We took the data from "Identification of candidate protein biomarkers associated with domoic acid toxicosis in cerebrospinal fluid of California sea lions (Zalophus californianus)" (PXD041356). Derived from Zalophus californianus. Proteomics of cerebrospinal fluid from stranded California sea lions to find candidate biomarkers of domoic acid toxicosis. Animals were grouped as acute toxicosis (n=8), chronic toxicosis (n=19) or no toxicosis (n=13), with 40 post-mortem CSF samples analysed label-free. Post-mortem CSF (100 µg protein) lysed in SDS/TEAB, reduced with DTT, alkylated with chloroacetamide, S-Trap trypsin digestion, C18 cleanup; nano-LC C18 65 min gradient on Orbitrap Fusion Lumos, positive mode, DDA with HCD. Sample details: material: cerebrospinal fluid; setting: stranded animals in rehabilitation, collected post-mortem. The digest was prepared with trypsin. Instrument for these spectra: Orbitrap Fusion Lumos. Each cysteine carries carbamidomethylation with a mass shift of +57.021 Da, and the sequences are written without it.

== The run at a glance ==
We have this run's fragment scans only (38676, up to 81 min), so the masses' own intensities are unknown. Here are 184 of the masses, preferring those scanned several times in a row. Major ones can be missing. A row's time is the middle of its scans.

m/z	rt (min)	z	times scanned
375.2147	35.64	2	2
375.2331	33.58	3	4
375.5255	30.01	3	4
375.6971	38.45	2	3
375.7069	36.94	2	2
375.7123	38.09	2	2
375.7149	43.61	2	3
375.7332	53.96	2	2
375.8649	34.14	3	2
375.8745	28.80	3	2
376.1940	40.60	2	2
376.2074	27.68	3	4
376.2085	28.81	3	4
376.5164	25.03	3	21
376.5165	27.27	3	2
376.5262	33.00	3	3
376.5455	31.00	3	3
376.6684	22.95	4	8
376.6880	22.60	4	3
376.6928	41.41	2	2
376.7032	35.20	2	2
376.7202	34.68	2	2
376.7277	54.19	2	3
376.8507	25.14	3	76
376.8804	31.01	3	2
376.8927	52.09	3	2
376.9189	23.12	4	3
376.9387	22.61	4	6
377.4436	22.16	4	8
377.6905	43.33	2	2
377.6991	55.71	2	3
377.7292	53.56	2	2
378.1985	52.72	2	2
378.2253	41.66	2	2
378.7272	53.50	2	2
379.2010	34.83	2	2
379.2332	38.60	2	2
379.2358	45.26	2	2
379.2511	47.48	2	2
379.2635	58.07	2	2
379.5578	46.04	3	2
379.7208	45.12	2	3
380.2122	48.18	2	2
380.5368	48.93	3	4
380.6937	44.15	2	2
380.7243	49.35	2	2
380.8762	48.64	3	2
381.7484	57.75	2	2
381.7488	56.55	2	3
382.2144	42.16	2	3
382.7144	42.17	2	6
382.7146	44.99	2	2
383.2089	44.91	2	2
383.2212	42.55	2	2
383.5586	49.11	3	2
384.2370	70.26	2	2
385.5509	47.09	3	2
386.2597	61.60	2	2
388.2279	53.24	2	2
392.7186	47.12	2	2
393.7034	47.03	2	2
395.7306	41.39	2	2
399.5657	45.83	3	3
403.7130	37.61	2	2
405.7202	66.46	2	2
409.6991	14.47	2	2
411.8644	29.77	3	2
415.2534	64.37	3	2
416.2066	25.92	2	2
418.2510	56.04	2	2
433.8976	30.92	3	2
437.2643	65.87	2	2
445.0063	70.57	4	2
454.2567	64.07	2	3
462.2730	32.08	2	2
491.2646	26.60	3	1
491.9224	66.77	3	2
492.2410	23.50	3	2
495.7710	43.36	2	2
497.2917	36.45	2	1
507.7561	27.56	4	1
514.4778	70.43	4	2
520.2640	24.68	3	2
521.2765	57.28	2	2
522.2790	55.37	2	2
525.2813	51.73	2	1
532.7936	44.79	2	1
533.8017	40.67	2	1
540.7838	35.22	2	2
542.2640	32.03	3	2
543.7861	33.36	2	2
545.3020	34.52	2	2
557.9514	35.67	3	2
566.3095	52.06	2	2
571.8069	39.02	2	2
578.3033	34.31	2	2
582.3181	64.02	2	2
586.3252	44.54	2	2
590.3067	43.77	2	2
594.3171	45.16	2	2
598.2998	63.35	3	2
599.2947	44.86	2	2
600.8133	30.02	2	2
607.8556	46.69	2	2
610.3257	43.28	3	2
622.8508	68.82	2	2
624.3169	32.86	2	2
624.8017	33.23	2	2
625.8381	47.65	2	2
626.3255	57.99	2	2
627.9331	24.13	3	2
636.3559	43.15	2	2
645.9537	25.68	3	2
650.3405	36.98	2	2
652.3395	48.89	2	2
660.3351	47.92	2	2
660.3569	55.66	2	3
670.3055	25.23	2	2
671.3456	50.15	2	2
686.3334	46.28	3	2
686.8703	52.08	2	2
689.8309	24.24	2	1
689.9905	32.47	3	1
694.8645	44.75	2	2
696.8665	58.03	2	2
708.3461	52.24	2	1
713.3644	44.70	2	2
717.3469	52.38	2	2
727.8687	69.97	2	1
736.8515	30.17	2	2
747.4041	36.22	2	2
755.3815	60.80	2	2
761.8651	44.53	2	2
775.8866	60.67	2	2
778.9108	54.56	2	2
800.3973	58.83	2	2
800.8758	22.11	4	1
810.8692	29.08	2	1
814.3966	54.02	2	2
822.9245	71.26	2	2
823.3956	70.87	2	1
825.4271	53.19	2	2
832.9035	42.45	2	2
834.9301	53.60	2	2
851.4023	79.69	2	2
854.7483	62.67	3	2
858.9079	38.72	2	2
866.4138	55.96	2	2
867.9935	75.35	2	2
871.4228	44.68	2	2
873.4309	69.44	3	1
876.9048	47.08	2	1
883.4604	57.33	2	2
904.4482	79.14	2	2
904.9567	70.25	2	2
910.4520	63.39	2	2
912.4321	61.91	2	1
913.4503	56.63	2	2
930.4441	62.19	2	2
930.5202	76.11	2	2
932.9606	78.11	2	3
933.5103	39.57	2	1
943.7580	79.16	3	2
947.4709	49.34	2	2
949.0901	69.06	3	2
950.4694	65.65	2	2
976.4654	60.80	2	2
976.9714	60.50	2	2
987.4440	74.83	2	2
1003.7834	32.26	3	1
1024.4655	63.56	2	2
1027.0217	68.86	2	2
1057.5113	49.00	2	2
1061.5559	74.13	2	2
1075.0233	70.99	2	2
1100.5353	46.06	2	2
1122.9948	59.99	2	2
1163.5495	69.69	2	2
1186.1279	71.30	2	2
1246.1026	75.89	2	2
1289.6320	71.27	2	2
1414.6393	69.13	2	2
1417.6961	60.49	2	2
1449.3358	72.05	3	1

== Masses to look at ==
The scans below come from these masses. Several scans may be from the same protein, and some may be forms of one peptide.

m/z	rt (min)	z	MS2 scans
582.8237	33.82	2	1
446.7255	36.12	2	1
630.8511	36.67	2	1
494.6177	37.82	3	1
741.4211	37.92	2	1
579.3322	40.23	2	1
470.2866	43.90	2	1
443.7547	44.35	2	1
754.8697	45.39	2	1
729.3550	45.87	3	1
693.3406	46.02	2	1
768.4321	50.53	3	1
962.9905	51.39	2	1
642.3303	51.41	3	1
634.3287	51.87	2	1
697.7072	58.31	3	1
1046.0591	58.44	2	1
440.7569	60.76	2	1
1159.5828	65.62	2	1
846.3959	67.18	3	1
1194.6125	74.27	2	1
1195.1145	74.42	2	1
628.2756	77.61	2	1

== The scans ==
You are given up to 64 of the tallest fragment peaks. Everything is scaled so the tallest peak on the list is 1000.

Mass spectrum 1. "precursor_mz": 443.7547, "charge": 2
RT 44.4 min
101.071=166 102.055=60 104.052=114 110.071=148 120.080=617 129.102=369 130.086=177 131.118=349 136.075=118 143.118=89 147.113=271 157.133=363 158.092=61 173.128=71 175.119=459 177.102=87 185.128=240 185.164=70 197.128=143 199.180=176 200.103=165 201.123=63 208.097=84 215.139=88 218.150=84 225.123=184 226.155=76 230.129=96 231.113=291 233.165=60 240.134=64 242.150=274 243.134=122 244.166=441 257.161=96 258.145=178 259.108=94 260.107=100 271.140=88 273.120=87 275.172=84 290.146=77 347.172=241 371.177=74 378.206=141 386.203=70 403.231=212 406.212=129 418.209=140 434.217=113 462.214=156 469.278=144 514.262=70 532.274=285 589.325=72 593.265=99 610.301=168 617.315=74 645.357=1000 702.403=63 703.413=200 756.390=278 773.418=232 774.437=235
Peptide: LQLEIDR, 0.90
Peaks accounted for: 175.119 (y1) | 290.146 (y2) | 403.231 (y3) | 532.274 (y4) | 645.357 (y5) | 773.418 (y6) | 242.150 (b2) | 158.092 (y1-NH3) | 273.120 (y2-NH3) | 386.203 (y3-NH3) | 514.262 (y4-H2O) | 756.390 (y6-NH3) | 378.206 (y6-H2O²⁺) | 225.123 (b2-NH3) | 101.071 (immonium Q) | 102.055 (immonium E)

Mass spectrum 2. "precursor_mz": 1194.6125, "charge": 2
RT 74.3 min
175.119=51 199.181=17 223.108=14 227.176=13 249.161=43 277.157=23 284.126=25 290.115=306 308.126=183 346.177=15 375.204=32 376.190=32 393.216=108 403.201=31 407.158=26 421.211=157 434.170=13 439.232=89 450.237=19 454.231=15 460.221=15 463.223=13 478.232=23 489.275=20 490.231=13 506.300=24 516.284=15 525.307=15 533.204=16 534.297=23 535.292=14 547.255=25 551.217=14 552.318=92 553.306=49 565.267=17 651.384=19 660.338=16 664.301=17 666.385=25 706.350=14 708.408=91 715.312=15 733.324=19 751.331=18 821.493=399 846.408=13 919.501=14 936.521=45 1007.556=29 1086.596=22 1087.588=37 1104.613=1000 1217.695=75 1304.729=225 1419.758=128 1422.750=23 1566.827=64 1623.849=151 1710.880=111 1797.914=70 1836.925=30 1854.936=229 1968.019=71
Peptide: GSYIIGSSGFDSIPADLGVIYTR, 0.99
Source protein: Saccharopine dehydrogenase-like oxidoreductase (SCCPDH, A0A6J2ELR0)
Peaks accounted for: 175.119 (y1) | 439.232 (y3) | 552.318 (y4) | 651.384 (y5) | 708.408 (y6) | 821.493 (y7) | 936.521 (y8) | 1007.556 (y9) | 1104.613 (y10) | 1217.695 (y11) | 1304.729 (y12) | 1419.758 (y13) | 1566.827 (y14) | 1623.849 (y15) | 1710.880 (y16) | 1797.914 (y17) | 1854.936 (y18) | 1968.019 (y19) | 308.126 (b3) | 421.211 (b4) | 534.297 (b5) | 1836.925 (b19) | 535.292 (y4-NH3) | 919.501 (y8-NH3) | 1086.596 (y10-H2O) | 1087.588 (y10-NH3) | 290.115 (b3-H2O) | 403.201 (b4-H2O) | 516.284 (b5-H2O) | 660.338 (b7-H2O) | 393.216 (a4) | 506.300 (a5) | 199.181 (internal II-CO) | 227.176 (internal II) | 249.161 (internal YI-CO) | 277.157 (internal YI) | 284.126 (internal PAD) | 407.158 (internal SGFD) | 454.231 (internal PADLG) | 463.223 (internal FDSI)

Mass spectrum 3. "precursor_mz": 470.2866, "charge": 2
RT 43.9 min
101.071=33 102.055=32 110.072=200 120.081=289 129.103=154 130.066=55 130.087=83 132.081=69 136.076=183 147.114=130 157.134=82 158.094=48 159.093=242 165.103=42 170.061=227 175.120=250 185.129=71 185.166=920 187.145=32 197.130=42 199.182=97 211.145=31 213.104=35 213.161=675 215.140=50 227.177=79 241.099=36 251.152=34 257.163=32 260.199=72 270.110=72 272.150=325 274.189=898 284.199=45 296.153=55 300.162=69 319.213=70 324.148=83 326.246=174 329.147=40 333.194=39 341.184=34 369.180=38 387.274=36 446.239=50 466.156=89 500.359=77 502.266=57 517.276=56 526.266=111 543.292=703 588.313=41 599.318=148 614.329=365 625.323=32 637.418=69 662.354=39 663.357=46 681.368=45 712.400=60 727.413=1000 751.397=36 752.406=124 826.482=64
Peptide: LVLAPGDVR, 0.99
Source protein: Tyrosine-protein phosphatase non-receptor type substrate 1 isoform X2 (SIRPA, A0A6J2F911)
Peaks accounted for: 175.120 (y1) | 274.189 (y2) | 446.239 (y4) | 543.292 (y5) | 272.150 (y5²⁺) | 614.329 (y6) | 727.413 (y7) | 826.482 (y8) | 213.161 (b2) | 326.246 (b3) | 158.094 (y1-NH3) | 257.163 (y2-NH3) | 526.266 (y5-NH3) | 185.166 (a2) | 157.134 (internal LA-CO) | 185.129 (internal LA) | 270.110 (internal PGD) | 284.199 (internal VLA) | 369.180 (internal PGDV)

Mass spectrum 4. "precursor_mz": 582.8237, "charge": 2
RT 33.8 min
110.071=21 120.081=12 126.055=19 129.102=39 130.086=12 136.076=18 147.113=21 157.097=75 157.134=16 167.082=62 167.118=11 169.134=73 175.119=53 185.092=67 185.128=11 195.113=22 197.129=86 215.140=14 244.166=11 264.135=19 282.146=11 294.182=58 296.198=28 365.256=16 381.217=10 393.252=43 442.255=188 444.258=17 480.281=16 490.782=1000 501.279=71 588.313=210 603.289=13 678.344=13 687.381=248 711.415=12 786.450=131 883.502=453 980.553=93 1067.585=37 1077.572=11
Peptide: PSPPVVSGPTAR, 0.99
Source protein: Tyrosine-protein phosphatase non-receptor type substrate 1 isoform X2 (SIRPA, A0A6J2F911)
Peaks accounted for: 175.119 (y1) | 444.258 (y4) | 501.279 (y5) | 588.313 (y6) | 687.381 (y7) | 786.450 (y8) | 883.502 (y9) | 442.255 (y9²⁺) | 980.553 (y10) | 490.782 (y10²⁺) | 1067.585 (y11) | 185.092 (b2) | 282.146 (b3) | 167.082 (b2-H2O) | 264.135 (b3-H2O) | 157.097 (a2) | 167.118 (internal PP-CO) | 169.134 (internal PV-CO) | 195.113 (internal PP) | 197.129 (internal PV) | 294.182 (internal PPV) | 296.198 (internal PVV) | 381.217 (internal SPPV) | 393.252 (internal PPVV) | 480.281 (internal PPVVS)

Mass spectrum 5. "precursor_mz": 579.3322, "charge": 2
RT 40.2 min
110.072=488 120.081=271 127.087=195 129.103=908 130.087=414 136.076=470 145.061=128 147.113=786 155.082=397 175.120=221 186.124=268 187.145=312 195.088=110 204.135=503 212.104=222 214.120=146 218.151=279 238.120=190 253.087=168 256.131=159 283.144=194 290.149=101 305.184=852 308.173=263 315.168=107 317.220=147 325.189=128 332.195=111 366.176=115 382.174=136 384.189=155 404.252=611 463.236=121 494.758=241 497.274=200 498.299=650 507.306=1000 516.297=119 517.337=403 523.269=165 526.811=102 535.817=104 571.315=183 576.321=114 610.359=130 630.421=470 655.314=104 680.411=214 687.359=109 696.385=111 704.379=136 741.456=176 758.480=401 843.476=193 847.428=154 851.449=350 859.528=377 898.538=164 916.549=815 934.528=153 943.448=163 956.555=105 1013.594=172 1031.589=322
Peptide: SGPGTQLIVSAK, 0.99
Source protein: Tyrosine-protein phosphatase non-receptor type substrate 1 isoform X2 (SIRPA, A0A6J2F911)
Peaks accounted for: 147.113 (y1) | 218.151 (y2) | 305.184 (y3) | 404.252 (y4) | 517.337 (y5) | 630.421 (y6) | 758.480 (y7) | 859.528 (y8) | 916.549 (y9) | 1013.594 (y10) | 507.306 (y10²⁺) | 535.817 (y11²⁺) | 145.061 (b2) | 129.103 (y1-H2O) | 130.087 (y1-NH3) | 741.456 (y7-NH3) | 898.538 (y9-H2O) | 498.299 (y10-H2O²⁺) | 526.811 (y11-H2O²⁺) | 382.174 (b5-H2O) | 214.120 (a3) | 127.087 (internal GP-CO) | 155.082 (internal GP) | 212.104 (internal GPG) | 238.120 (internal PGT-H2O) | 256.131 (internal PGT) | 384.189 (internal PGTQ) | 497.274 (internal PGTQL) | 610.359 (internal PGTQLI)

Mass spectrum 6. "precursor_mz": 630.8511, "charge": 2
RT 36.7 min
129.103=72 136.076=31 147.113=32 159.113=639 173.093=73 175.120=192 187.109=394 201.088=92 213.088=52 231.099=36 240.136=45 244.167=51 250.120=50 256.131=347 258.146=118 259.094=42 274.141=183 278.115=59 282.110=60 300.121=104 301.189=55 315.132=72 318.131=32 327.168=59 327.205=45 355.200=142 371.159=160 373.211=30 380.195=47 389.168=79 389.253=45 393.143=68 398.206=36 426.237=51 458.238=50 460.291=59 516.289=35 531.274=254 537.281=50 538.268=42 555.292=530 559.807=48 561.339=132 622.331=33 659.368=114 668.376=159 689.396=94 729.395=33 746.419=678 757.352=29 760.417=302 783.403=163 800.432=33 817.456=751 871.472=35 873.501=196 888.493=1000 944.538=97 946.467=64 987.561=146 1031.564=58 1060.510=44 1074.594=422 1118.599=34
Peptide: SVSVAAGQTATLR, 0.99
Source protein: Tyrosine-protein phosphatase non-receptor type substrate 1 isoform X2 (SIRPA, A0A6J2F911)
Peaks accounted for: 175.120 (y1) | 389.253 (y3) | 460.291 (y4) | 561.339 (y5) | 689.396 (y6) | 746.419 (y7) | 817.456 (y8) | 888.493 (y9) | 987.561 (y10) | 1074.594 (y11) | 187.109 (b2) | 274.141 (b3) | 373.211 (b4) | 729.395 (y7-NH3) | 800.432 (y8-NH3) | 871.472 (y9-NH3) | 256.131 (b3-H2O) | 355.200 (b4-H2O) | 426.237 (b5-H2O) | 783.403 (b9-H2O) | 159.113 (a2) | 173.093 (internal TA) | 240.136 (internal SVA-H2O) | 258.146 (internal SVA)
Another precursor seems to contribute: AENYDIPPADR (2+, m/z 630.80): 201.088 (b2) | 315.132 (b3) | 458.238 (y4) | 555.292 (y5) | 668.376 (y6) | 946.467 (y8) | 1060.510 (y9)

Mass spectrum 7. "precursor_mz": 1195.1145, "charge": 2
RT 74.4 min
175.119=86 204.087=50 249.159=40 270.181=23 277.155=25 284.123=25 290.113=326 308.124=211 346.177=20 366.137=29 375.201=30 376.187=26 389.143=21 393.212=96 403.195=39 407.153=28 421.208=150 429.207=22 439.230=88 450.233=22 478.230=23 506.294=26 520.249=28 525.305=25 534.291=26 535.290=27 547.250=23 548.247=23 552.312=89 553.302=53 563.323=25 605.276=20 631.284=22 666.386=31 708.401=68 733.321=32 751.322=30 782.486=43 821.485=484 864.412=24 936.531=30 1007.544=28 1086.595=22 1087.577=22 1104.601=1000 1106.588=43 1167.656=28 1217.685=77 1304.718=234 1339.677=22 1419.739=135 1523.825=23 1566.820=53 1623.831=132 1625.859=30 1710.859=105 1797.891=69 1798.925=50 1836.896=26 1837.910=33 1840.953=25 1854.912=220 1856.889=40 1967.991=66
Peptide: GSYIIGSSGFDSIPADLGVIYTR via the M+1 peak, 0.99
Source protein: Saccharopine dehydrogenase-like oxidoreductase (SCCPDH, A0A6J2ELR0)
Peaks accounted for: 175.119 (y1) | 439.230 (y3) | 552.312 (y4) | 708.401 (y6) | 821.485 (y7) | 1007.544 (y9) | 1104.601 (y10) | 1217.685 (y11) | 1304.718 (y12) | 1419.739 (y13) | 1566.820 (y14) | 1623.831 (y15) | 1710.859 (y16) | 1797.891 (y17) | 1854.912 (y18) | 1967.991 (y19) | 308.124 (b3) | 421.208 (b4) | 534.291 (b5) | 1836.896 (b19) | 535.290 (y4-NH3) | 1086.595 (y10-H2O) | 1087.577 (y10-NH3) | 1837.910 (y18-NH3) | 290.113 (b3-H2O) | 403.195 (b4-H2O) | 393.212 (a4) | 506.294 (a5) | 249.159 (internal YI-CO) | 270.181 (internal LGV) | 277.155 (internal YI) | 284.123 (internal PAD) | 407.153 (internal SGFD)

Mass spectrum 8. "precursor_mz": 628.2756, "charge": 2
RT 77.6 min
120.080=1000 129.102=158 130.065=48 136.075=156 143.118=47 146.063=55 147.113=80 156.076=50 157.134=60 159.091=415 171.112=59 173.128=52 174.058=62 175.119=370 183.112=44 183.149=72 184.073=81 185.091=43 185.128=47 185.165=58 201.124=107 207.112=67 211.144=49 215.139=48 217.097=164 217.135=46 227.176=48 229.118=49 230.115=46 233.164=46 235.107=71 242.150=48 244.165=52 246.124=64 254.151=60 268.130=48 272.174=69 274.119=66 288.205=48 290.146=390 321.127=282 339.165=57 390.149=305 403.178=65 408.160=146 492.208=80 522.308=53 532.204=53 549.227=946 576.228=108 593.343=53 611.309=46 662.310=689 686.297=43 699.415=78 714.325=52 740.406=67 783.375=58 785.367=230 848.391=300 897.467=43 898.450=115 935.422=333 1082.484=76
Peptide: (+42.01)-MFSWLGSDDR, 0.99
Source protein: a variant or close relative of EH domain-containing protein 1 (EHD1, A0A6J2BT31)
Peaks accounted for: 175.119 (y1) | 290.146 (y2) | 492.208 (y4) | 549.227 (y5) | 662.310 (y6) | 848.391 (y7) | 935.422 (y8) | 1082.484 (y9) | 174.058 (b1) | 321.127 (b2) | 408.160 (b3) | 532.204 (y5-NH3) | 390.149 (b3-H2O) | 576.228 (b4-H2O) | 146.063 (a1) | 143.118 (internal LG-CO) | 171.112 (internal LG) | 207.112 (internal FS-CO) | 217.097 (internal FS-H2O) | 235.107 (internal FS) | 246.124 (internal SW-CO) | 274.119 (internal SW) | 120.080 (immonium F) | 159.091 (immonium W)

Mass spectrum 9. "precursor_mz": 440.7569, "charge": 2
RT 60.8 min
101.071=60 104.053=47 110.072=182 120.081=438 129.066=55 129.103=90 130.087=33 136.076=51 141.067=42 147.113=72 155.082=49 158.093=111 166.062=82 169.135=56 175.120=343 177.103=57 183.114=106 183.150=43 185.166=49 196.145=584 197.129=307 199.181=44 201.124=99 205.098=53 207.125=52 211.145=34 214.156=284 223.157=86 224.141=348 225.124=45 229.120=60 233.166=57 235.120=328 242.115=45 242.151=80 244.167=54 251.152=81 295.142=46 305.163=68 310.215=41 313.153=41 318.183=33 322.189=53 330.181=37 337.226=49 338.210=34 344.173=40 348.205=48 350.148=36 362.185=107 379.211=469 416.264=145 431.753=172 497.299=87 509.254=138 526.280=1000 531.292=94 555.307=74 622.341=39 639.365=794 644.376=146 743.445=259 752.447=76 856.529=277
Peptide: QLIFGFR, 0.99
Source protein: Tyrosine-protein phosphatase non-receptor type substrate 1 isoform X2 (SIRPA, A0A6J2F911)
Peaks accounted for: 175.120 (y1) | 322.189 (y2) | 379.211 (y3) | 526.280 (y4) | 639.365 (y5) | 752.447 (y6) | 242.151 (b2) | 158.093 (y1-NH3) | 305.163 (y2-NH3) | 362.185 (y3-NH3) | 509.254 (y4-NH3) | 622.341 (y5-NH3) | 224.141 (b2-H2O) | 225.124 (b2-NH3) | 337.226 (b3-H2O) | 338.210 (b3-NH3) | 101.071 (a1) | 214.156 (a2) | 431.753 (parent-H2O²⁺) | 177.103 (internal FG-CO) | 205.098 (internal FG) | 318.183 (internal IFG) | 120.081 (immonium F)
Another precursor seems to contribute: LDPHLVLDQLR (3+, m/z 440.26): 229.120 (b2) | 416.264 (y3) | 531.292 (y4) | 644.376 (y5) | 743.445 (y6) | 856.529 (y7)

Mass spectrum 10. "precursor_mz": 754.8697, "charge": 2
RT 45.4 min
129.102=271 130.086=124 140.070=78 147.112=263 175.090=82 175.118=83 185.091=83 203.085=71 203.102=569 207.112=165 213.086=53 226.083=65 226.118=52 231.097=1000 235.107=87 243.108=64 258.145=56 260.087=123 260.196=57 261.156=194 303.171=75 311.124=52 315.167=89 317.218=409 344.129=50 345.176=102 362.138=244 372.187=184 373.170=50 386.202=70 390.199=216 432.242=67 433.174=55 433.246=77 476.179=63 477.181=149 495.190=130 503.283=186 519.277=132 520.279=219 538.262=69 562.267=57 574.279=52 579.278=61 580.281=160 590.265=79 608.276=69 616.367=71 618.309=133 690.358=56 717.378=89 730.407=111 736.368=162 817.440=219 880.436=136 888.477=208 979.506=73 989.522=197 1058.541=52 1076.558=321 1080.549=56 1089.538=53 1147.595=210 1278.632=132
Peptide: TEMASTASNLIENK, 0.99
Source protein: Tyrosine-protein phosphatase non-receptor type substrate 1 isoform X2 (SIRPA, A0A6J2F911)
Peaks accounted for: 147.112 (y1) | 261.156 (y2) | 390.199 (y3) | 503.283 (y4) | 616.367 (y5) | 730.407 (y6) | 817.440 (y7) | 888.477 (y8) | 989.522 (y9) | 1076.558 (y10) | 1147.595 (y11) | 1278.632 (y12) | 231.097 (b2) | 362.138 (b3) | 433.174 (b4) | 129.102 (y1-H2O) | 130.086 (y1-NH3) | 372.187 (y3-H2O) | 373.170 (y3-NH3) | 1058.541 (y10-H2O) | 213.086 (b2-H2O) | 344.129 (b3-H2O) | 203.102 (a2) | 175.090 (internal MA-CO) | 203.085 (internal MA) | 315.167 (internal SNL) | 386.202 (internal ASNL)

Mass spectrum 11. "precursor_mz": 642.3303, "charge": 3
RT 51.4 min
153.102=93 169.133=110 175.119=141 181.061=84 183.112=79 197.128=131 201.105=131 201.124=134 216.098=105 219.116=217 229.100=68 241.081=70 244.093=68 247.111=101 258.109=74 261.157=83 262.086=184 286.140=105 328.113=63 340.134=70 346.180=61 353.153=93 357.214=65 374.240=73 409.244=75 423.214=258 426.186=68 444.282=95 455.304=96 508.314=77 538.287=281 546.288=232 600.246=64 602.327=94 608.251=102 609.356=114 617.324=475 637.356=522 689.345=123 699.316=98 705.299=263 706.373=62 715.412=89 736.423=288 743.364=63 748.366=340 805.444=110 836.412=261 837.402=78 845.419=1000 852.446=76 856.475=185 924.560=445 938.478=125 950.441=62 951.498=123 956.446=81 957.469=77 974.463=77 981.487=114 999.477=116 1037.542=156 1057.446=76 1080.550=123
Peptide: VPPTLEVSQEPMAGDQVK, 0.99
Source protein: Tyrosine-protein phosphatase non-receptor type substrate 1 isoform X2 (SIRPA, A0A6J2F911)
Peaks accounted for: 374.240 (y3) | 546.288 (y5) | 617.324 (y6) | 748.366 (y7) | 845.419 (y8) | 423.214 (y8²⁺) | 974.463 (y9) | 197.128 (b2) | 508.314 (b5) | 637.356 (b6) | 736.423 (b7) | 1080.550 (b10) | 357.214 (y3-NH3) | 956.446 (y9-H2O) | 805.444 (b8-H2O) | 169.133 (a2) | 609.356 (a6) | 201.105 (internal PM-CO) | 216.098 (internal SQ) | 229.100 (internal PM) | 244.093 (internal DQ) | 258.109 (internal QE) | 409.244 (internal PPTL) | 538.287 (internal PPTLE) | 600.246 (internal PMAGDQ)
Another precursor seems to contribute: GDLYFANVEEK (2+, m/z 642.81): 286.140 (b3) | 689.345 (y6) | 836.412 (y7) | 999.477 (y8)

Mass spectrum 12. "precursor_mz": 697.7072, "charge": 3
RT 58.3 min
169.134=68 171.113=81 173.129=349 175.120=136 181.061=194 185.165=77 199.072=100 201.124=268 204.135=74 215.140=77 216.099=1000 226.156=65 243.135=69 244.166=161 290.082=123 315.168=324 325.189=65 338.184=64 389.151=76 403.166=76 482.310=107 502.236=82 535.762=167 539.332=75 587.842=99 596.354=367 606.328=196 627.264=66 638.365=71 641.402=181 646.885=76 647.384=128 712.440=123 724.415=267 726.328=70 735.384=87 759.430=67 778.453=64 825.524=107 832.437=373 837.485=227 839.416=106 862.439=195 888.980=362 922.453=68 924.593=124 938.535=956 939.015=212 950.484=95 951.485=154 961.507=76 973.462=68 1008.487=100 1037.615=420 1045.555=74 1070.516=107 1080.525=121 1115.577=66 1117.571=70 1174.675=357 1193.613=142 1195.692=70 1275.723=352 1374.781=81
Peptide: SQVICEVTHVTLQGGPPLR, 0.99
Source protein: Tyrosine-protein phosphatase non-receptor type substrate 1 isoform X2 (SIRPA, A0A6J2F911)
Peaks accounted for: 175.120 (y1) | 482.310 (y4) | 539.332 (y5) | 596.354 (y6) | 724.415 (y7) | 1037.615 (y10) | 1174.675 (y11) | 587.842 (y11²⁺) | 1275.723 (y12) | 638.365 (y12²⁺) | 1374.781 (y13) | 832.437 (y15²⁺) | 888.980 (y16²⁺) | 216.099 (b2) | 315.168 (b3) | 199.072 (b2-NH3) | 950.484 (b18-NH3²⁺) | 173.129 (internal VT-CO) | 201.124 (internal VT) | 215.140 (internal TL) | 290.082 (internal CE) | 338.184 (internal VTH) | 389.151 (internal CEV) | 403.166 (internal ICE) | 502.236 (internal VICE)

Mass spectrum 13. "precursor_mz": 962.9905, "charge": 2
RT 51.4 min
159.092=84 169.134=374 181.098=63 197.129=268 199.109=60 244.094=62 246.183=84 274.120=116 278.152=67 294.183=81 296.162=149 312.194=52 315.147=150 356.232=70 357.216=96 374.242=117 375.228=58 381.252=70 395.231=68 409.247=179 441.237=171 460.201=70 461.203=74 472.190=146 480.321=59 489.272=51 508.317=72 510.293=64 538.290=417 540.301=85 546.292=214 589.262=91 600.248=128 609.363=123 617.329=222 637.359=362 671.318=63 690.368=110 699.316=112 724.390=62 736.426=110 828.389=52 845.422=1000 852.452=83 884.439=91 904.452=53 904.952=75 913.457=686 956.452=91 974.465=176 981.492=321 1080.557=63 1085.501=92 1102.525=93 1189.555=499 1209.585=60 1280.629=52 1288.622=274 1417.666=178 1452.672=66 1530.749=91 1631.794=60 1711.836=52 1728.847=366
The same neutral mass as scan 11, at another charge and at about the same time. Shared peaks include scan 11's b6, b7, b10, y3, y5, y6, y8 and y9.
Peptide: VPPTLEVSQEPMAGDQVK, 0.99
Source protein: Tyrosine-protein phosphatase non-receptor type substrate 1 isoform X2 (SIRPA, A0A6J2F911)
Peaks accounted for: 246.183 (y2) | 374.242 (y3) | 489.272 (y4) | 546.292 (y5) | 617.329 (y6) | 845.422 (y8) | 974.465 (y9) | 1102.525 (y10) | 1189.555 (y11) | 1288.622 (y12) | 1417.666 (y13) | 1530.749 (y14) | 1631.794 (y15) | 1728.847 (y16) | 913.457 (y17²⁺) | 197.129 (b2) | 294.183 (b3) | 395.231 (b4) | 508.317 (b5) | 637.359 (b6) | 736.426 (b7) | 1080.557 (b10) | 356.232 (y3-H2O) | 357.216 (y3-NH3) | 828.389 (y8-NH3) | 956.452 (y9-H2O) | 1085.501 (y10-NH3) | 1711.836 (y16-NH3) | 904.452 (y17-H2O²⁺) | 904.952 (y17-NH3²⁺) | 169.134 (a2) | 480.321 (a5) | 609.363 (a6) | 181.098 (internal PT-H2O) | 199.109 (internal PT) | 244.094 (internal DQ) | 278.152 (internal PPT-H2O) | 296.162 (internal PPT) | 312.194 (internal PTL) | 409.247 (internal PPTL) | 441.237 (internal PTLE) | 472.190 (internal PMAGD) | 538.290 (internal PPTLE) | 540.301 (internal PTLEV) | 600.248 (internal PMAGDQ)

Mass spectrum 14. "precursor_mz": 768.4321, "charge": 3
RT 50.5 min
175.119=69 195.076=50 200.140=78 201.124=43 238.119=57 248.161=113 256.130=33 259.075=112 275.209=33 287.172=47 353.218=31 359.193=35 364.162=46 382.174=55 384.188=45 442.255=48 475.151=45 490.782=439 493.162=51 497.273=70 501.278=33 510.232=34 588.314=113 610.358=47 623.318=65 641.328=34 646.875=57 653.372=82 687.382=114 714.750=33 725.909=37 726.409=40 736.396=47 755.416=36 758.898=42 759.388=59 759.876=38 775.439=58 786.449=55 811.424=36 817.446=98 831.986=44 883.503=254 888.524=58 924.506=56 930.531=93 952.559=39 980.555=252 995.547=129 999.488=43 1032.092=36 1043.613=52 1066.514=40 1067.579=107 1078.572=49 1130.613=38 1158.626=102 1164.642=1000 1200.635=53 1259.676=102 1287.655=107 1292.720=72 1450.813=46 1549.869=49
Against scan 4, the neutral mass is about 1138.64 Da heavier. Recurring here: scan 4's y6, y7, y8, y9, y9²⁺, y10, y10²⁺ and y11.
Peptide: SGPGTQLIVSAKPSPPVVSGPTAR, 0.99
Source protein: Tyrosine-protein phosphatase non-receptor type substrate 1 isoform X2 (SIRPA, A0A6J2F911)
Peaks accounted for: 175.119 (y1) | 501.278 (y5) | 588.314 (y6) | 687.382 (y7) | 786.449 (y8) | 883.503 (y9) | 442.255 (y9²⁺) | 980.555 (y10) | 490.782 (y10²⁺) | 1067.579 (y11) | 1164.642 (y12) | 1292.720 (y13) | 646.875 (y13²⁺) | 1450.813 (y15) | 725.909 (y15²⁺) | 1549.869 (y16) | 775.439 (y16²⁺) | 831.986 (y17²⁺) | 888.524 (y18²⁺) | 952.559 (y19²⁺) | 641.328 (b7) | 930.531 (b20²⁺) | 382.174 (b5-H2O) | 510.232 (b6-H2O) | 623.318 (b7-H2O) | 736.396 (b8-H2O) | 653.372 (b14-H2O²⁺) | 200.140 (internal AK) | 238.119 (internal PGT-H2O) | 256.130 (internal PGT) | 287.172 (internal SAK) | 384.188 (internal PGTQ) | 497.273 (internal PGTQL) | 610.358 (internal PGTQLI) | 726.409 (y15²⁺ M+1)
Another precursor seems to contribute: RPWNVASLAYETK (2+, m/z 767.91): 248.161 (y2) | 811.424 (b7) | 924.506 (b8) | 995.547 (b9) | 1287.655 (b11)

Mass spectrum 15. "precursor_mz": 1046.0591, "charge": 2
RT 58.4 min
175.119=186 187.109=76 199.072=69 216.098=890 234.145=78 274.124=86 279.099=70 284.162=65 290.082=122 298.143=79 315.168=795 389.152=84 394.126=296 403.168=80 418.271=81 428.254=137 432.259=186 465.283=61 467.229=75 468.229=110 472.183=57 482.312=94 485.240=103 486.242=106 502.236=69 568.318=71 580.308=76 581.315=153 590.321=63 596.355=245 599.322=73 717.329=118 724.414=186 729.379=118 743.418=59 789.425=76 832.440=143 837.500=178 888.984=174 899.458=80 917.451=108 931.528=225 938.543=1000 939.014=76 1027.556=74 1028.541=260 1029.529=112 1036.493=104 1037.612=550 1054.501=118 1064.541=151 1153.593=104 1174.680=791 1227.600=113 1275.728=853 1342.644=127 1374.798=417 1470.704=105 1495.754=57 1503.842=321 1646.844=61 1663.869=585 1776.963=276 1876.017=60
The same neutral mass as scan 12, in a different charge state and at about the same time. Shared peaks include that scan's y6, y7, y10, y11, y12, y13, y15²⁺ and y16²⁺.
Peptide: SQVICEVTHVTLQGGPPLR, 0.99
Source protein: Tyrosine-protein phosphatase non-receptor type substrate 1 isoform X2 (SIRPA, A0A6J2F911)
Peaks accounted for: 175.119 (y1) | 482.312 (y4) | 596.355 (y6) | 724.414 (y7) | 837.500 (y8) | 938.543 (y9) | 1037.612 (y10) | 1174.680 (y11) | 1275.728 (y12) | 1374.798 (y13) | 1503.842 (y14) | 1663.869 (y15) | 832.440 (y15²⁺) | 1776.963 (y16) | 888.984 (y16²⁺) | 1876.017 (y17) | 216.098 (b2) | 315.168 (b3) | 428.254 (b4) | 717.329 (b6) | 917.451 (b8) | 1054.501 (b9) | 1153.593 (b10) | 1495.754 (b13) | 465.283 (y4-NH3) | 743.418 (y14-H2O²⁺) | 1646.844 (y15-NH3) | 199.072 (b2-NH3) | 298.143 (b3-NH3) | 1036.493 (b9-H2O) | 274.124 (internal IC) | 290.082 (internal CE) | 389.152 (internal CEV) | 403.168 (internal ICE) | 467.229 (internal EVTH) | 502.236 (internal VICE)

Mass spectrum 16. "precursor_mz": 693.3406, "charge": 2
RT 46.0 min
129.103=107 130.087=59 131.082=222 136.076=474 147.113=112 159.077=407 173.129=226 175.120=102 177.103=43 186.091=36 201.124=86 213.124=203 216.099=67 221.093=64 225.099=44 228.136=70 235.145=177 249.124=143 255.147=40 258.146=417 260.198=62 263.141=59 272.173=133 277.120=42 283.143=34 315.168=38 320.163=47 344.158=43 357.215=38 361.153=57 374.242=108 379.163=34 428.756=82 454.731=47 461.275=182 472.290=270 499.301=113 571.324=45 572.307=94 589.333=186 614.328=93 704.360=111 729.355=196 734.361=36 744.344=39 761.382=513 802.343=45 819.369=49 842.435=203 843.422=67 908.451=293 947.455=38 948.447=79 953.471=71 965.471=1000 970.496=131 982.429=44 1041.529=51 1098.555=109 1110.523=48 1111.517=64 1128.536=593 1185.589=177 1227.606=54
Peptide: SAVYGFGDQSNLK, 0.99
Source protein: Saccharopine dehydrogenase-like oxidoreductase (SCCPDH, A0A6J2ELR0)
Peaks accounted for: 147.113 (y1) | 260.198 (y2) | 374.242 (y3) | 461.275 (y4) | 589.333 (y5) | 704.360 (y6) | 761.382 (y7) | 908.451 (y8) | 454.731 (y8²⁺) | 965.471 (y9) | 1128.536 (y10) | 1227.606 (y11) | 159.077 (b2) | 258.146 (b3) | 129.103 (y1-H2O) | 130.087 (y1-NH3) | 357.215 (y3-NH3) | 571.324 (y5-H2O) | 572.307 (y5-NH3) | 947.455 (y9-H2O) | 948.447 (y9-NH3) | 1110.523 (y10-H2O) | 1111.517 (y10-NH3) | 131.082 (a2) | 216.099 (internal QS) | 221.093 (internal YG) | 228.136 (internal NL) | 235.145 (internal VY-CO) | 263.141 (internal VY) | 315.168 (internal SNL) | 320.163 (internal VYG) | 136.076 (immonium Y)

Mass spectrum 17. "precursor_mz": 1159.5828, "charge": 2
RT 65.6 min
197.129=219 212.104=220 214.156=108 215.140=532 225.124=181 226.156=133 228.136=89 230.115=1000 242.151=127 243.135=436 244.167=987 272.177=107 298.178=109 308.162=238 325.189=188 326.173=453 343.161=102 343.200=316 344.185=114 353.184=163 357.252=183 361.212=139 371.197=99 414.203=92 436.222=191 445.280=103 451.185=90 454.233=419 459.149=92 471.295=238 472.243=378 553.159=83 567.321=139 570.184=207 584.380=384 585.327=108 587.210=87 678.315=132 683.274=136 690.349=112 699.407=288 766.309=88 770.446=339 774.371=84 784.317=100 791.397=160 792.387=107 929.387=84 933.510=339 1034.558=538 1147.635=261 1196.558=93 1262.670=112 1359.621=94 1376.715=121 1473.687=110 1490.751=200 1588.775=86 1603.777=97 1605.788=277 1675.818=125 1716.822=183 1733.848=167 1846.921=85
Peptide: EITQIQDNNDITYADLNLPK, 0.99
Source protein: Tyrosine-protein phosphatase non-receptor type substrate 1 isoform X2 (SIRPA, A0A6J2F911)
Peaks accounted for: 244.167 (y2) | 357.252 (y3) | 471.295 (y4) | 584.380 (y5) | 699.407 (y6) | 770.446 (y7) | 933.510 (y8) | 1034.558 (y9) | 1147.635 (y10) | 1262.670 (y11) | 1376.715 (y12) | 1490.751 (y13) | 1605.788 (y14) | 1733.848 (y15) | 1846.921 (y16) | 243.135 (b2) | 344.185 (b3) | 472.243 (b4) | 585.327 (b5) | 226.156 (y2-H2O) | 1716.822 (y15-NH3) | 225.124 (b2-H2O) | 326.173 (b3-H2O) | 454.233 (b4-H2O) | 567.321 (b5-H2O) | 215.140 (a2) | 212.104 (internal TQ-H2O) | 214.156 (internal QI-CO) | 228.136 (internal LN) | 230.115 (internal TQ) | 242.151 (internal QI) | 325.189 (internal NLP) | 343.161 (internal NDI) | 343.200 (internal ITQ) | 414.203 (internal ADLN) | 451.185 (internal TYAD) | 459.149 (internal DNND)

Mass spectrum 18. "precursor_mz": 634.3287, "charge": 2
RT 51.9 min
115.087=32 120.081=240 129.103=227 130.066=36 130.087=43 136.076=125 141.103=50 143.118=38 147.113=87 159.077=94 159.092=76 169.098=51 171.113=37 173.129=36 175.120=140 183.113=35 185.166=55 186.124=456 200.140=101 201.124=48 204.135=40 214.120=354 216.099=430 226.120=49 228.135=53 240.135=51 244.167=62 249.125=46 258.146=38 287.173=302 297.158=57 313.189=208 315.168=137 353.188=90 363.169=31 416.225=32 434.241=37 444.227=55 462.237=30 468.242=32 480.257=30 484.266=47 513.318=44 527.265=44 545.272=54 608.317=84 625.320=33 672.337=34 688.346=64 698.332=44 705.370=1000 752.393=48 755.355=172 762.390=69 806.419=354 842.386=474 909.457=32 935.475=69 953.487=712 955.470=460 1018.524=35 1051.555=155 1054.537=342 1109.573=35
Peptide: TGGVFTPGAAFSR, 0.99
Source protein: Saccharopine dehydrogenase-like oxidoreductase (SCCPDH, A0A6J2ELR0)
Peaks accounted for: 175.120 (y1) | 480.257 (y4) | 608.317 (y6) | 705.370 (y7) | 353.188 (y7²⁺) | 806.419 (y8) | 953.487 (y9) | 1109.573 (y11) | 159.077 (b2) | 216.099 (b3) | 315.168 (b4) | 462.237 (b5) | 688.346 (y7-NH3) | 935.475 (y9-H2O) | 468.242 (y9-H2O²⁺) | 297.158 (b4-H2O) | 444.227 (b5-H2O) | 545.272 (b6-H2O) | 287.173 (a4) | 434.241 (a5) | 625.320 (parent-H2O²⁺) | 214.120 (internal GGV) | 226.120 (internal PGA) | 249.125 (internal FT) | 120.081 (immonium F)

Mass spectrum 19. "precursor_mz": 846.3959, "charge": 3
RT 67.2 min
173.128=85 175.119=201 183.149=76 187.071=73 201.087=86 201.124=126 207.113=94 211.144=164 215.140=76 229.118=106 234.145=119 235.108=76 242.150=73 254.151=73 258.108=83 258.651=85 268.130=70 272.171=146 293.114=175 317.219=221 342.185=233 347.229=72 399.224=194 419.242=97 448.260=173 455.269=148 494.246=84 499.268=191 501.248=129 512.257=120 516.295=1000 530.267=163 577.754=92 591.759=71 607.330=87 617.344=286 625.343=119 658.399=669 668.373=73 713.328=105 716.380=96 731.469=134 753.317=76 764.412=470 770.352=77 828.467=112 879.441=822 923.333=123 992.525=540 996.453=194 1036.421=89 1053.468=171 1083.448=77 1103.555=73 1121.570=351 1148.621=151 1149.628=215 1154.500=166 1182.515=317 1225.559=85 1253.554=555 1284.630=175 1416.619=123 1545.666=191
Peptide: VTYHPDGPEGEAYEIDFTPPFR, 0.99
Source protein: Lysine--tRNA ligase (KARS1, A0A6J2EX46)
Peaks accounted for: 175.119 (y1) | 419.242 (y3) | 516.295 (y4) | 258.651 (y4²⁺) | 617.344 (y5) | 764.412 (y6) | 879.441 (y7) | 992.525 (y8) | 1121.570 (y9) | 1284.630 (y10) | 201.124 (b2) | 501.248 (b4) | 713.328 (b6) | 770.352 (b7) | 996.453 (b9) | 1053.468 (b10) | 1182.515 (b11) | 591.759 (b11²⁺) | 1253.554 (b12) | 1416.619 (b13) | 1545.666 (b14) | 499.268 (y4-NH3) | 1103.555 (y9-H2O) | 173.128 (a2) | 1225.559 (a12) | 187.071 (internal EG) | 201.087 (internal EA) | 207.113 (internal AY-CO) | 229.118 (internal ID) | 235.108 (internal AY) | 258.108 (internal GEA) | 293.114 (internal YE) | 342.185 (internal PPF)

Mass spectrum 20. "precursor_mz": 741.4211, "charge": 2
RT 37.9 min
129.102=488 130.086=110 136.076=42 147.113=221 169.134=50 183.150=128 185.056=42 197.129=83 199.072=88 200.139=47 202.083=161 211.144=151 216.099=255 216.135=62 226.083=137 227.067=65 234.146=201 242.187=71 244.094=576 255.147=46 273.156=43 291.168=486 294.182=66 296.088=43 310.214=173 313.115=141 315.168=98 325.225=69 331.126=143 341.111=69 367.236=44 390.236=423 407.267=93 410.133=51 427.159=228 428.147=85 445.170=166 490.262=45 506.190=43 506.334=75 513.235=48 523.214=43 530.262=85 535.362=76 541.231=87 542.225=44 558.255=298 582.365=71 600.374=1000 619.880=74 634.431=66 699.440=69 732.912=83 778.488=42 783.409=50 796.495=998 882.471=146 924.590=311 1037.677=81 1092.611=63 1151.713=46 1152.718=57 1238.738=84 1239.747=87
Peptide: NESNLKPVPIVGSK, 0.99
Source protein: Saccharopine dehydrogenase-like oxidoreductase (SCCPDH, A0A6J2ELR0)
Peaks accounted for: 147.113 (y1) | 234.146 (y2) | 291.168 (y3) | 390.236 (y4) | 600.374 (y6) | 699.440 (y7) | 796.495 (y8) | 924.590 (y9) | 1037.677 (y10) | 1151.713 (y11) | 619.880 (y12²⁺) | 244.094 (b2) | 331.126 (b3) | 445.170 (b4) | 558.255 (b5) | 783.409 (b7) | 882.471 (b8) | 490.262 (b9²⁺) | 1092.611 (b10) | 129.102 (y1-H2O) | 130.086 (y1-NH3) | 216.135 (y2-H2O) | 273.156 (y3-H2O) | 582.365 (y6-H2O) | 778.488 (y8-H2O) | 226.083 (b2-H2O) | 227.067 (b2-NH3) | 313.115 (b3-H2O) | 427.159 (b4-H2O) | 428.147 (b4-NH3) | 541.231 (b5-NH3) | 216.099 (a2) | 530.262 (a5) | 732.912 (parent-NH3²⁺) | 169.134 (internal PV-CO) | 183.150 (internal PI-CO) | 197.129 (internal PV) | 202.083 (internal SN) | 211.144 (internal PI) | 242.187 (internal LK) | 294.182 (internal PVP) | 310.214 (internal VPI) | 315.168 (internal SNL) | 325.225 (internal KPV) | 367.236 (internal PIVG) | 407.267 (internal PVPI) | 506.334 (internal PVPIV) | 1152.718 (y11 M+1)

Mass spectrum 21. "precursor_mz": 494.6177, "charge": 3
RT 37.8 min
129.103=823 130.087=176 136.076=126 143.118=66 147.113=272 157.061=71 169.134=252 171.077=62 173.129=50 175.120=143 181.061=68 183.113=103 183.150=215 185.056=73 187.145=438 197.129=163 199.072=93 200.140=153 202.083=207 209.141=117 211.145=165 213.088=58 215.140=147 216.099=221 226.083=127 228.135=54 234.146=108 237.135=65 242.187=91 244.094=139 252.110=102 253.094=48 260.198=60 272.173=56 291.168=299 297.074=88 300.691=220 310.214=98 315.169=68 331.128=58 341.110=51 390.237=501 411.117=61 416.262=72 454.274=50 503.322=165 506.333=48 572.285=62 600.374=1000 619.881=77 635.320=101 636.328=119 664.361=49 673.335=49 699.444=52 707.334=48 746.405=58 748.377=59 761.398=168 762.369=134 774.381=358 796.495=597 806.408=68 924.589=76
Same neutral mass as scan 20, at another charge and at about the same time. The peaks in common include scan 20's y2, y3, y4, y6, y7, y8, y9 and y12²⁺.
Peptide: NESNLKPVPIVGSK, 0.99
Source protein: Saccharopine dehydrogenase-like oxidoreductase (SCCPDH, A0A6J2ELR0)
Peaks accounted for: 147.113 (y1) | 234.146 (y2) | 291.168 (y3) | 390.237 (y4) | 503.322 (y5) | 600.374 (y6) | 300.691 (y6²⁺) | 699.444 (y7) | 796.495 (y8) | 924.589 (y9) | 619.881 (y12²⁺) | 244.094 (b2) | 331.128 (b3) | 129.103 (y1-H2O) | 130.087 (y1-NH3) | 226.083 (b2-H2O) | 216.099 (a2) | 169.134 (internal PV-CO) | 183.150 (internal PI-CO) | 197.129 (internal PV) | 200.140 (internal NL-CO) | 202.083 (internal SN) | 211.145 (internal PI) | 228.135 (internal NL) | 242.187 (internal LK) | 310.214 (internal VPI) | 315.169 (internal SNL) | 506.333 (internal PVPIV)

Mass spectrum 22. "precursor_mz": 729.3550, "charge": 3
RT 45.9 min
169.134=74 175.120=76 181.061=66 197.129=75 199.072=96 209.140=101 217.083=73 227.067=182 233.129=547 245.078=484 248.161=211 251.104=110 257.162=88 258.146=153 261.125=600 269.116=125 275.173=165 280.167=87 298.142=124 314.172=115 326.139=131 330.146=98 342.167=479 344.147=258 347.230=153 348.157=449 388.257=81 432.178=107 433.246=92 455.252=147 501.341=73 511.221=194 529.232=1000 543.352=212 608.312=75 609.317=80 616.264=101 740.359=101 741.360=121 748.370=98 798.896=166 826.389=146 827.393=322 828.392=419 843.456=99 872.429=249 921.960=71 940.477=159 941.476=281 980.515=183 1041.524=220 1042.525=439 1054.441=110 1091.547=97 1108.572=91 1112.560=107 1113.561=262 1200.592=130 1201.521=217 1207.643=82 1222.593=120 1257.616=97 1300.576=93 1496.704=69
Peptide: EDVVFTCQVQHDGQPVVTK, 0.90
Source protein: Tyrosine-protein phosphatase non-receptor type substrate 1 isoform X2 (SIRPA, A0A6J2F911)
Peaks accounted for: 248.161 (y2) | 347.230 (y3) | 543.352 (y5) | 843.456 (y8) | 980.515 (y9) | 1108.572 (y10) | 1207.643 (y11) | 748.370 (y13²⁺) | 798.896 (y14²⁺) | 872.429 (y15²⁺) | 921.960 (y16²⁺) | 245.078 (b2) | 344.147 (b3) | 1091.547 (y10-NH3) | 227.067 (b2-H2O) | 326.139 (b3-H2O) | 217.083 (a2) | 314.172 (internal DVV)

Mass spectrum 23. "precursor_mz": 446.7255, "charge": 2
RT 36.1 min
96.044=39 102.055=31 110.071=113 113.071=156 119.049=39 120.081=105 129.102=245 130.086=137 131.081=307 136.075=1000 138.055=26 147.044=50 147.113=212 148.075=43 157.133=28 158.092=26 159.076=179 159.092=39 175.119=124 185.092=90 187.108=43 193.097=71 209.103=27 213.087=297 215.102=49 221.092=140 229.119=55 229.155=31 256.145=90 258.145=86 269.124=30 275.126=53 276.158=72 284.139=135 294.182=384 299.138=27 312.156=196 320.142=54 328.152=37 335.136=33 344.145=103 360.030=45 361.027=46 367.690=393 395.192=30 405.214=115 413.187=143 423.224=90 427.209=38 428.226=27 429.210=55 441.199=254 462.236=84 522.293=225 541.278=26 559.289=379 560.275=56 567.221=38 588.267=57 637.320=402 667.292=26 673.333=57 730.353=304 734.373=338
Peptide: GTPDVEFK, 0.99
Source protein: Tyrosine-protein phosphatase non-receptor type substrate 1 isoform X2 (SIRPA, A0A6J2F911)
Peaks accounted for: 147.113 (y1) | 294.182 (y2) | 423.224 (y3) | 522.293 (y4) | 637.320 (y5) | 734.373 (y6) | 367.690 (y6²⁺) | 159.076 (b2) | 129.102 (y1-H2O) | 130.086 (y1-NH3) | 405.214 (y3-H2O) | 131.081 (a2) | 312.156 (internal PDV) | 344.145 (internal DVE) | 441.199 (internal PDVE) | 588.267 (internal PDVEF) | 102.055 (immonium E) | 120.081 (immonium F)
Another precursor seems to contribute: YGNPWEK (2+, m/z 447.21): 221.092 (b2) | 276.158 (y2) | 335.136 (b3) | 462.236 (y3) | 559.289 (y4) | 673.333 (y5) | 730.353 (y6)

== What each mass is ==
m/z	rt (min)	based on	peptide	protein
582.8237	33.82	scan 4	PSPPVVSGPTAR	SIRPA
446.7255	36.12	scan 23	GTPDVEFK	SIRPA
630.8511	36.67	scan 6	SVSVAAGQTATLR	SIRPA
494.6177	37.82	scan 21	NESNLKPVPIVGSK	SCCPDH
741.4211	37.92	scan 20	NESNLKPVPIVGSK	SCCPDH
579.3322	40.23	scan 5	SGPGTQLIVSAK	SIRPA
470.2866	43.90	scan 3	LVLAPGDVR	SIRPA
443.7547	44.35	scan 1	LQLEIDR	-
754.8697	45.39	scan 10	TEMASTASNLIENK	SIRPA
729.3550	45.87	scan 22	EDVVFTCQVQHDGQPVVTK	SIRPA
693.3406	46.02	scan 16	SAVYGFGDQSNLK	SCCPDH
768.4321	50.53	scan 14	SGPGTQLIVSAKPSPPVVSGPTAR	SIRPA
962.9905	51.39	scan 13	VPPTLEVSQEPMAGDQVK	SIRPA
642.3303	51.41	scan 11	VPPTLEVSQEPMAGDQVK	SIRPA
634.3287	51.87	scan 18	TGGVFTPGAAFSR	SCCPDH
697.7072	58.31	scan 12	SQVICEVTHVTLQGGPPLR	SIRPA
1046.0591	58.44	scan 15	SQVICEVTHVTLQGGPPLR	SIRPA
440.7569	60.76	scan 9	QLIFGFR	SIRPA
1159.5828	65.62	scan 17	EITQIQDNNDITYADLNLPK	SIRPA
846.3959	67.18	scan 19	VTYHPDGPEGEAYEIDFTPPFR	KARS1
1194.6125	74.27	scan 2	GSYIIGSSGFDSIPADLGVIYTR	SCCPDH
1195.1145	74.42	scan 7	GSYIIGSSGFDSIPADLGVIYTR via the M+1 peak	SCCPDH
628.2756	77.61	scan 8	(+42.01)-MFSWLGSDDR	a variant or close relative of EHD1

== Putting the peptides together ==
- Scans 2, 7, 16, 18, 20 and 21: 4 peptides of Saccharopine dehydrogenase-like oxidoreductase (SCCPDH, A0A6J2ELR0). These scans cover residues 145-167, 199-211, 215-228 and 395-407 of its 429 residues.
- Scans 3, 4, 5, 6, 9, 10, 11, 12, 13, 14, 15, 17, 22 and 23: 12 peptides of Tyrosine-protein phosphatase non-receptor type substrate 1 isoform X2 (SIRPA, A0A6J2F911). These scans cover residues 42-54, 77-83, 127-158, 214-241, 252-269, 295-308, 327-345 and 419-438 of its 506 residues.